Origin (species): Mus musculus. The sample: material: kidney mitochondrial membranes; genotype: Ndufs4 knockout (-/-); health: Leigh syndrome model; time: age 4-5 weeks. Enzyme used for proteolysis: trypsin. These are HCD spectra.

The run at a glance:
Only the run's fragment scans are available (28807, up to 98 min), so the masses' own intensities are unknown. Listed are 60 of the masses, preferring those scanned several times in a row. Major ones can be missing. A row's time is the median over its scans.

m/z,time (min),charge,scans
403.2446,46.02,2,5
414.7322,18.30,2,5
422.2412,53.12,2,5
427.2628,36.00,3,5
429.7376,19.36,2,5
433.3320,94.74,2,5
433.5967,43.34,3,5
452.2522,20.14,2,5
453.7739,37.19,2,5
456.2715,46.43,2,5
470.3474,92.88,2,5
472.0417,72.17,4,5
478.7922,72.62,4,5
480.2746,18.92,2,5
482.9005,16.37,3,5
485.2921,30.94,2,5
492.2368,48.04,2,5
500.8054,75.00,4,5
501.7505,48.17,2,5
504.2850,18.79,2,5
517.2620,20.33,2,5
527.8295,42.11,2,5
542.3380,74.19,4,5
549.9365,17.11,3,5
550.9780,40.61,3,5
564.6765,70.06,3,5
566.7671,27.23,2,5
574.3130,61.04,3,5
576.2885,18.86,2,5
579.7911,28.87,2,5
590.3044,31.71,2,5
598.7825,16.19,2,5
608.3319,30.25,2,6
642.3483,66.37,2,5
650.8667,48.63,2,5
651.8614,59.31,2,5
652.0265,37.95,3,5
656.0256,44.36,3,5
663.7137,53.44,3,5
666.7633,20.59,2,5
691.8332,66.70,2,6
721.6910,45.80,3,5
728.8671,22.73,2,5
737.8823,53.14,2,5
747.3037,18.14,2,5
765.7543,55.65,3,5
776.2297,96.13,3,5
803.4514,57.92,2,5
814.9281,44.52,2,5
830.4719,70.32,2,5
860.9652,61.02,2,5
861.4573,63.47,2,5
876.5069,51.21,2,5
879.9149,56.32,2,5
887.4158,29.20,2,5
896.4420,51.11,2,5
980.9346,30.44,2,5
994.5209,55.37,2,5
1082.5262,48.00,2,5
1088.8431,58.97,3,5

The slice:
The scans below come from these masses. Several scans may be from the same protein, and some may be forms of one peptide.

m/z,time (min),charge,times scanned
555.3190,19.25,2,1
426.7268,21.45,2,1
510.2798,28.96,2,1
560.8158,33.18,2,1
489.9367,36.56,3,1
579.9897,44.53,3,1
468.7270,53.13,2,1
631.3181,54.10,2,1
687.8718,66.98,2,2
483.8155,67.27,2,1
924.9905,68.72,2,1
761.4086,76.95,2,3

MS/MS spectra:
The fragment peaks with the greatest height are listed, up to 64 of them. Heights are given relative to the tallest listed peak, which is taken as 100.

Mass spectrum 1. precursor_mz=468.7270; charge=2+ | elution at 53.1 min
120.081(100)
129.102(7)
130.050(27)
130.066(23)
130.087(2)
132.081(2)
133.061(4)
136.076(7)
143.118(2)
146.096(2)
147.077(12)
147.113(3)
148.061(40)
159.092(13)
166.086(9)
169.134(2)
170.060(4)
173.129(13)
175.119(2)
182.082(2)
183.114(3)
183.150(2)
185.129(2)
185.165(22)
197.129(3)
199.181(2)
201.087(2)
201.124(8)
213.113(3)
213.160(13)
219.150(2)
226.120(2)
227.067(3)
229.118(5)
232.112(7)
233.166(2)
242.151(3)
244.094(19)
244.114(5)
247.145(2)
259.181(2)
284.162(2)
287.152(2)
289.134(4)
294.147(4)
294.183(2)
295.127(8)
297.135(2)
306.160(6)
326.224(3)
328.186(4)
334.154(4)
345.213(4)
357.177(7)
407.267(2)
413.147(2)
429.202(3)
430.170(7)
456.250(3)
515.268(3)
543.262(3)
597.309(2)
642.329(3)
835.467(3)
Identified fragments: {"120.081": "imm(F)", "130.050": "y1-18", "148.061": "y1", "159.092": "imm(W)", "185.165": "a2", "201.124": "int. LD-28", "213.160": "b2", "229.118": "int. LD", "244.094": "int. DQ", "295.127": "y2", "306.160": "int. WF-28", "328.186": "b3", "334.154": "int. WF", "357.177": "int. LDQ", "430.170": "int. DQW", "456.250": "b4", "642.329": "b5"}
Ranked matches: {"VLDQWFE": 0.90}
Source protein: a variant or close relative of Pyridine nucleotide-disulfide oxidoreductase domain-containing protein 2 (Pyroxd2, Q3U4I7)

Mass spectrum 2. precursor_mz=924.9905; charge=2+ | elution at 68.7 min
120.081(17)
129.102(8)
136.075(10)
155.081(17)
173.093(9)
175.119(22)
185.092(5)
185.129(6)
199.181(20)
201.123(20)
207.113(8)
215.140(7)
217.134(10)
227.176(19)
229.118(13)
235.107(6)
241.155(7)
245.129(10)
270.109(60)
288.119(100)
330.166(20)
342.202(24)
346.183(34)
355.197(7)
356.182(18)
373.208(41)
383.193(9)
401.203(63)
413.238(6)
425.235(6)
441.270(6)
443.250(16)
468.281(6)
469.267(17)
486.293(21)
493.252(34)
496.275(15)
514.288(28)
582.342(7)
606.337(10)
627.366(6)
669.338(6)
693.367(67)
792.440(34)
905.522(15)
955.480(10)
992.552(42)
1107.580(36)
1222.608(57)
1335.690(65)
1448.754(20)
Identified fragments: {"120.081": "imm(F)", "155.081": "b2-18", "173.093": "b2", "175.119": "y1", "199.181": "int. LL-28", "201.123": "int. SL", "227.176": "int. LL", "229.118": "int. DL", "270.109": "b3-18", "288.119": "b3", "330.166": "int. TDL", "342.202": "int. DLL", "346.183": "y3", "373.208": "a4", "383.193": "b4-18", "401.203": "b4", "443.250": "int. TDLL", "486.293": "a5", "493.252": "y4", "496.275": "b5-18", "514.288": "b5", "606.337": "y5", "627.366": "b6", "693.367": "y6", "792.440": "y7", "905.522": "y8", "992.552": "y9", "1107.580": "y10", "1222.608": "y11", "1335.690": "y12"}
Ranked matches: {"ATDLLLDDSLVSLFGNR": 0.99}
Source protein: Peroxiredoxin-5, mitochondrial (Prdx5, P99029)

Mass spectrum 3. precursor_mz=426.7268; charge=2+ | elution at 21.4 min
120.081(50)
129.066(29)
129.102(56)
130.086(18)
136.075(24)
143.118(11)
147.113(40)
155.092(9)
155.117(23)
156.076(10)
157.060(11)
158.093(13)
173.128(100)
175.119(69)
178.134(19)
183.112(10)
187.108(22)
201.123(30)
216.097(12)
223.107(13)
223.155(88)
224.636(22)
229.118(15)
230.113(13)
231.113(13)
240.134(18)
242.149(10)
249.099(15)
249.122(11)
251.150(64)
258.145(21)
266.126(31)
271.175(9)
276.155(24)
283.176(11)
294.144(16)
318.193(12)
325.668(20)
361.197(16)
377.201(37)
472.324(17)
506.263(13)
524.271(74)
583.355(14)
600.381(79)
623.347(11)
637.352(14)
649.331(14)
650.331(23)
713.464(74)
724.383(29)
Identified fragments: {"120.081": "imm(F)", "129.066": "b2", "129.102": "y1-18", "130.086": "y1-17", "147.113": "y1", "216.097": "b3", "258.145": "y2-18", "276.155": "y2", "377.201": "y3", "506.263": "y4-18", "524.271": "y4", "637.352": "y5", "724.383": "y6"}
Ranked matches: {"GASIFTEK": 0.99}
Source protein: Pyridine nucleotide-disulfide oxidoreductase domain-containing protein 2 (Pyroxd2, Q3U4I7)

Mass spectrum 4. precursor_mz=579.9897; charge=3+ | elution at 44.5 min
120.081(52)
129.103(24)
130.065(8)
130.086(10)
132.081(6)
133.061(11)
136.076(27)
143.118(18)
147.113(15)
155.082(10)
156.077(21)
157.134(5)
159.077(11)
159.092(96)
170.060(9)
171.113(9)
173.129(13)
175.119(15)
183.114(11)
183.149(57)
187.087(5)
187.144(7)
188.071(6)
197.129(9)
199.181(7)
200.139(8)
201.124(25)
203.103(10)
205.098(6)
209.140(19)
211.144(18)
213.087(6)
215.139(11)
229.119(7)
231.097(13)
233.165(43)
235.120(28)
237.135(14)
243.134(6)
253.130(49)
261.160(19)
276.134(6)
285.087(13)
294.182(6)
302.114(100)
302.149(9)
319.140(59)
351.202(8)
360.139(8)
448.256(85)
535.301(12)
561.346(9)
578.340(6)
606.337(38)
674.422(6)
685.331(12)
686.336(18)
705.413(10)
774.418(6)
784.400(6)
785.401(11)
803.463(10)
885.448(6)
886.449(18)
Identified fragments: {"120.081": "imm(F)", "129.103": "y1-18", "130.086": "y1-17", "147.113": "y1", "209.140": "a2", "237.135": "b2", "294.182": "y2", "302.149": "int. PGF", "351.202": "y3", "360.139": "int. TEE", "448.256": "y4", "535.301": "b6", "561.346": "y5", "578.340": "a7", "606.337": "b7", "674.422": "y6", "705.413": "b8", "803.463": "y7"}
Ranked matches: {"HVIGGAAVTEEIIPGFK": 0.99}
Source protein: Pyridine nucleotide-disulfide oxidoreductase domain-containing protein 2 (Pyroxd2, Q3U4I7)

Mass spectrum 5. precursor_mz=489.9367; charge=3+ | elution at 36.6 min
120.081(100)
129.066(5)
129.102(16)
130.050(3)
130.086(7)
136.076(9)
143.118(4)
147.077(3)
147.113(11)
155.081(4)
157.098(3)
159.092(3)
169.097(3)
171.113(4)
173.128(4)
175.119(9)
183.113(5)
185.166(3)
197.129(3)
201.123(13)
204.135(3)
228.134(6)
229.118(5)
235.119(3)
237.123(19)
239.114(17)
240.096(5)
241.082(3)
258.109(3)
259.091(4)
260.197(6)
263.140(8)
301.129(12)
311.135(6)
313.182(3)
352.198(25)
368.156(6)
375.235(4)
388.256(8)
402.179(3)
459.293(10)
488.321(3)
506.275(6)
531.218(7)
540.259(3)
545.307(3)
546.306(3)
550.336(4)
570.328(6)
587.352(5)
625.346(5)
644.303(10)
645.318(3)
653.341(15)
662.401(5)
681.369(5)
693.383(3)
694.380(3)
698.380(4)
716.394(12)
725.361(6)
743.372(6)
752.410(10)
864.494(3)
Identified fragments: {"120.081": "imm(F)", "129.066": "int. AG", "129.102": "y1-18", "130.086": "y1-17", "147.113": "y1", "155.081": "int. PG", "201.123": "int. VE-28", "229.118": "int. VE", "239.114": "b2", "240.096": "int. EQ-18", "258.109": "int. EQ", "260.197": "y2", "352.198": "b3", "388.256": "y4", "459.293": "y5", "506.275": "b5", "570.328": "y6-17", "587.352": "y6", "625.346": "a6", "653.341": "b6", "698.380": "y7-18", "716.394": "y7", "752.410": "b7"}
Ranked matches: {"THLPGFVEQAGALK": 0.99}
Source protein: Peroxiredoxin-5, mitochondrial (Prdx5, P99029)

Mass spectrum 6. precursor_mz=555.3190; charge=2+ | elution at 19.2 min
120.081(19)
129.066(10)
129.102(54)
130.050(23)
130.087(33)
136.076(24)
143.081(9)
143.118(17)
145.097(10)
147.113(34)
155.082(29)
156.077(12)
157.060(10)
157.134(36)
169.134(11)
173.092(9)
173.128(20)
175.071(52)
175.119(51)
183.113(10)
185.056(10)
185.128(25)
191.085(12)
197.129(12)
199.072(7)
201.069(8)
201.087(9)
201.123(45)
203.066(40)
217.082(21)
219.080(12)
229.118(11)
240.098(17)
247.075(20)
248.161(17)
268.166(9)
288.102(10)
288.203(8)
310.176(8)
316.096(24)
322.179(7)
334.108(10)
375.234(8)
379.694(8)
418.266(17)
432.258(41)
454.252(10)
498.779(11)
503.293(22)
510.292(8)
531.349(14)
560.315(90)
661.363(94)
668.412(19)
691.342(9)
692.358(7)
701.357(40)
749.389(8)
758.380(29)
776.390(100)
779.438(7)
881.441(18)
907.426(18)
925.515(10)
Identified fragments: {"129.102": "y1-18", "130.087": "y1-17", "147.113": "y1", "157.134": "a2", "185.128": "b2", "248.161": "y2", "418.266": "y4", "454.252": "y8-18^2", "498.779": "y9^2", "531.349": "y5", "668.412": "y6", "749.389": "b7", "779.438": "y7-17", "925.515": "y8"}
Ranked matches: {"LAEQHLGLTK": 0.99}
Source protein: Spectrin beta chain, non-erythrocytic 1 (Sptbn1, Q62261)

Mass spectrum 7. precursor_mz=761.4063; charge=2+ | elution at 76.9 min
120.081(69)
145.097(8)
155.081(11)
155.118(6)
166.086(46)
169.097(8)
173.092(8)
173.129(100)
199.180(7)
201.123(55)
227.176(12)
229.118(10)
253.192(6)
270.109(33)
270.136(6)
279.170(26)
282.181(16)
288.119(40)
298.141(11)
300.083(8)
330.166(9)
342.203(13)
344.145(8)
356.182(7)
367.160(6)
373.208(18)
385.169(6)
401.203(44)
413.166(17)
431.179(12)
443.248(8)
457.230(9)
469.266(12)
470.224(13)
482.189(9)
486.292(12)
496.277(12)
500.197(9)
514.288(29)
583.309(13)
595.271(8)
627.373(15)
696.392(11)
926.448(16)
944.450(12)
Relative to scan 2, the neutral mass is about 327.17 Da lighter. Shared peaks include scan 2's b2, b3, b4, b5 and b6. Moved by the same mass: scan 2's y4 to 166.086 (y1 here), y5 to 279.170 (y2 here).
Identified fragments: {"120.081": "imm(F)", "145.097": "a2", "155.081": "b2-18", "166.086": "y1", "173.092": "b2", "173.129": "int. SL-28", "199.180": "int. LL-28", "201.123": "int. SL", "227.176": "int. LL", "229.118": "int. DL", "270.109": "b3-18", "279.170": "y2", "288.119": "b3", "330.166": "int. TDL", "342.203": "int. DLL", "344.145": "int. LDD", "373.208": "a4", "401.203": "b4", "431.179": "int. LDDS", "443.248": "int. TDLL", "457.230": "int. LLDD", "486.292": "a5", "496.277": "b5-18", "514.288": "b5", "627.373": "b6", "926.448": "b9-18", "944.450": "b9"}
Ranked matches: {"ATDLLLDDSLVSLF": 0.99}
Source protein: Peroxiredoxin-5, mitochondrial (Prdx5, P99029)

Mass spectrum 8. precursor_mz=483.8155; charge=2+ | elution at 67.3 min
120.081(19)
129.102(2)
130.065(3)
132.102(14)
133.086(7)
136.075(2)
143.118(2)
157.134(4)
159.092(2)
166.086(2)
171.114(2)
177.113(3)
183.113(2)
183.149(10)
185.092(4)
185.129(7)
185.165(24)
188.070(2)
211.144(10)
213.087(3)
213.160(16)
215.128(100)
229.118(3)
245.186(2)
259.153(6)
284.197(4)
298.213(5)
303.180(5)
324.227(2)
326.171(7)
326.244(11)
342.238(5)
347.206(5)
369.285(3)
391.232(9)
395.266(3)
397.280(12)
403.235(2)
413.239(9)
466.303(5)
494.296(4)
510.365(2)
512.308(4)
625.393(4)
Identified fragments: {"132.102": "y1", "185.165": "a2", "213.160": "b2", "245.186": "y2", "284.197": "int. VLA", "298.213": "int. LAI", "324.227": "y3-18", "326.171": "int. IDP", "326.244": "b3", "342.238": "y3", "369.285": "a4", "397.280": "b4", "413.239": "int. LAID", "510.365": "b5", "625.393": "b6"}
Ranked matches: {"LVLAIDPLL": 0.99}
Source protein: Pyridine nucleotide-disulfide oxidoreductase domain-containing protein 2 (Pyroxd2, Q3U4I7)

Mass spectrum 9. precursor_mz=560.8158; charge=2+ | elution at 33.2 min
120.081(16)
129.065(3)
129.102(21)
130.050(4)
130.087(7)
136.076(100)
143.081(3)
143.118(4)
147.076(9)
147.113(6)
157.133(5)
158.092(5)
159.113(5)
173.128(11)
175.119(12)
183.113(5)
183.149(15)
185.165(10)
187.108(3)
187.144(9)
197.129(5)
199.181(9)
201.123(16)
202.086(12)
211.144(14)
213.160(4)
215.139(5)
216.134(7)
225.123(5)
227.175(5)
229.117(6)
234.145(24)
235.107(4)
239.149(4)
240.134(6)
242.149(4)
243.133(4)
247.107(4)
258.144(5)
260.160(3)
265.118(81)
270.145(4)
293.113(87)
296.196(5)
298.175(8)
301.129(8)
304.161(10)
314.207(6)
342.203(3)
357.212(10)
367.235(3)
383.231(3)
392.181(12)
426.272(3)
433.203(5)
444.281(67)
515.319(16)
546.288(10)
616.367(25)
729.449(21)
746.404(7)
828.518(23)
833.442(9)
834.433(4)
Identified fragments: {"129.102": "y1-18", "130.087": "y1-17", "136.076": "imm(Y)", "147.113": "y1", "173.128": "int. IS-28", "183.113": "int. IS-18", "183.149": "int. PI-28", "185.165": "int. VL-28", "187.144": "int. LT-28", "197.129": "int. LT-18", "201.123": "int. IS", "211.144": "int. PI", "213.160": "int. VL", "215.139": "int. LT", "216.134": "y2-18", "229.117": "int. EV", "234.145": "y2", "265.118": "a2", "270.145": "int. TAP", "293.113": "b2", "296.196": "int. VLT-18", "298.175": "int. PIS", "314.207": "int. VLT", "342.203": "int. EVL", "383.231": "int. LTAP", "392.181": "b3", "426.272": "y4-18", "444.281": "y4", "515.319": "y5", "616.367": "y6", "729.449": "y7", "828.518": "y8"}
Ranked matches: {"YEVLTAPISK": 0.99}
Source protein: Pyridine nucleotide-disulfide oxidoreductase domain-containing protein 2 (Pyroxd2, Q3U4I7)

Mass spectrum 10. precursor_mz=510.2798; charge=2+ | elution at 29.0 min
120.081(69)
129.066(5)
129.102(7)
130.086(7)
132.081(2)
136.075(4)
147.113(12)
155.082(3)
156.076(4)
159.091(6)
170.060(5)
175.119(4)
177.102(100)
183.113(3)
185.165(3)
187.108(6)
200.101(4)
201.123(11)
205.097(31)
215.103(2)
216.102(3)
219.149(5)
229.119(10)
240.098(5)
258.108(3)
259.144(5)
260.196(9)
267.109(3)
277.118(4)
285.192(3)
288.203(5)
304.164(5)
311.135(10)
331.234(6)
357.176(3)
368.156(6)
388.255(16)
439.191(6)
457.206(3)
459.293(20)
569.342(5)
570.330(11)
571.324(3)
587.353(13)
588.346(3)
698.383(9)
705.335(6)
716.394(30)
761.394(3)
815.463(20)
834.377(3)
Against scan 5, this peptide measures about 448.24 Da lighter. The peaks in common include scan 5's y1, y2, y4, y5, y6 and y7. Moved by the same mass: scan 5's b6 to 205.097 (b2 here), b7 to 304.164 (b3 here).
Identified fragments: {"120.081": "imm(F)", "129.066": "int. AG", "129.102": "y1-18", "130.086": "y1-17", "147.113": "y1", "177.102": "a2", "200.101": "int. QA", "201.123": "int. VE-28", "205.097": "b2", "229.119": "int. VE", "240.098": "int. EQ-18", "258.108": "int. EQ", "260.196": "y2", "304.164": "b3", "331.234": "y3", "357.176": "int. VEQ", "388.255": "y4", "459.293": "y5", "570.330": "y6-17", "587.353": "y6", "698.383": "y7-18", "716.394": "y7", "815.463": "y8"}
Ranked matches: {"GFVEQAGALK": 0.99}
Source protein: Peroxiredoxin-5, mitochondrial (Prdx5, P99029)

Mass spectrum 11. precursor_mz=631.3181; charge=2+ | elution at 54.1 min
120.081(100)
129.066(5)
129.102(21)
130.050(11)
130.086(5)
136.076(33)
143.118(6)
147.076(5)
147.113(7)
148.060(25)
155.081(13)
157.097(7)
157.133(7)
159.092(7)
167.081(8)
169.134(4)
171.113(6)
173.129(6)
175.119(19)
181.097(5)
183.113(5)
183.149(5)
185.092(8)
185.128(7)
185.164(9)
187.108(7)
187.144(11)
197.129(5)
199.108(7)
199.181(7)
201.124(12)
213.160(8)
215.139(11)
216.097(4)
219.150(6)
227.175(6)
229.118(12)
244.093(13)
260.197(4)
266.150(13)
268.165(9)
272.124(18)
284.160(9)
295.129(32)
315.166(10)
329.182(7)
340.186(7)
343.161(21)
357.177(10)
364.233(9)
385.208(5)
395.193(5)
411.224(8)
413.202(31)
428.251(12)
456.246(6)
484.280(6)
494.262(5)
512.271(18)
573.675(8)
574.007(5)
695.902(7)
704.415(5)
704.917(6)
Identified fragments: {"120.081": "imm(F)", "129.102": "a2", "130.050": "y1-18", "148.060": "y1", "157.097": "b2", "244.093": "int. GDA", "266.150": "int. PSV-18", "272.124": "b3", "284.160": "int. PSV", "295.129": "y2", "315.166": "a4", "343.161": "b4", "357.177": "int. GDAI", "413.202": "int. PSVE", "428.251": "a5", "456.246": "b5", "512.271": "int. PSVEV"}
Ranked matches: {"VGDAIPSVEVFE": 0.99}
Source protein: Peroxiredoxin-5, mitochondrial (Prdx5, P99029)

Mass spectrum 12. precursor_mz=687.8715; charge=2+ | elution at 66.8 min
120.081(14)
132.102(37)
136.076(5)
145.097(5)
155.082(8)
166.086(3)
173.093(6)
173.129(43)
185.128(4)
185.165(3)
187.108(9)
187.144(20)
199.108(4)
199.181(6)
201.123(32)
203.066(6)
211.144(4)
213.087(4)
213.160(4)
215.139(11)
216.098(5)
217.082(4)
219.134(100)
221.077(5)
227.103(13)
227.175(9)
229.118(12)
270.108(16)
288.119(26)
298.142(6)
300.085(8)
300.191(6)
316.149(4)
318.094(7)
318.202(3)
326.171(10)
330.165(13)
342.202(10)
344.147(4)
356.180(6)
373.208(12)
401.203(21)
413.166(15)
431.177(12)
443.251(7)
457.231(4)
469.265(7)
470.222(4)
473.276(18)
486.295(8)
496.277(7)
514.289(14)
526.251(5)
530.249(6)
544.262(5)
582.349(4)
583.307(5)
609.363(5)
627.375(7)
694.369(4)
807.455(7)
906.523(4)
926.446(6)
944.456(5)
Compared with scan 7, the neutral mass is about 147.07 Da lighter. The peaks in common include scan 7's b2, b3, b4, b5, b6 and b9. Moved by the same mass: that scan's y2 to 132.102 (y1 here).
Identified fragments: {"132.102": "y1", "145.097": "a2", "155.082": "b2-18", "173.093": "b2", "185.165": "int. LV-28", "187.108": "int. VS", "199.181": "int. LL-28", "201.123": "y2-18", "203.066": "int. DS", "213.160": "int. LV", "217.082": "int. TD", "219.134": "y2", "227.175": "int. LL", "229.118": "int. DL", "270.108": "b3-18", "288.119": "b3", "298.142": "int. DSL-18", "300.085": "int. DDS-18", "300.191": "y3-18", "316.149": "int. DSL", "318.094": "int. DDS", "318.202": "y3", "330.165": "int. TDL", "342.202": "int. DLL", "344.147": "int. LDD", "373.208": "a4", "401.203": "b4", "431.177": "int. LDDS", "443.251": "int. TDLL", "457.231": "int. LLDD", "486.295": "a5", "496.277": "b5-18", "514.289": "b5", "609.363": "b6-18", "627.375": "b6", "926.446": "b9-18", "944.456": "b9"}
Ranked matches: {"ATDLLLDDSLVSL": 0.99}
Source protein: Peroxiredoxin-5, mitochondrial (Prdx5, P99029)

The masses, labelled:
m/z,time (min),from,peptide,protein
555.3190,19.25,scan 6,LAEQHLGLTK,Sptbn1
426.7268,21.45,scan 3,GASIFTEK,Pyroxd2
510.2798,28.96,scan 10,GFVEQAGALK,Prdx5
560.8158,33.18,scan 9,YEVLTAPISK,Pyroxd2
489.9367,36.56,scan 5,THLPGFVEQAGALK,Prdx5
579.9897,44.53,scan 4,HVIGGAAVTEEIIPGFK,Pyroxd2
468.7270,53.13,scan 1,VLDQWFE,a variant or close relative of Pyroxd2
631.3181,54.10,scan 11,VGDAIPSVEVFE,Prdx5
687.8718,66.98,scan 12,ATDLLLDDSLVSL,Prdx5
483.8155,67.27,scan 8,LVLAIDPLL,Pyroxd2
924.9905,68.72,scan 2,ATDLLLDDSLVSLFGNR,Prdx5
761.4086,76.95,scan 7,ATDLLLDDSLVSLF,Prdx5

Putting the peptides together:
- Scans 1, 3, 4, 8 and 9: 5 peptides of Pyridine nucleotide-disulfide oxidoreductase domain-containing protein 2 (Pyroxd2, Q3U4I7) or of its close relatives.
- Scans 2, 5, 7, 10, 11 and 12: 6 peptides of Peroxiredoxin-5, mitochondrial (Prdx5, P99029). These scans cover residues 54-65, 99-112 and 156-172 of its 210 residues.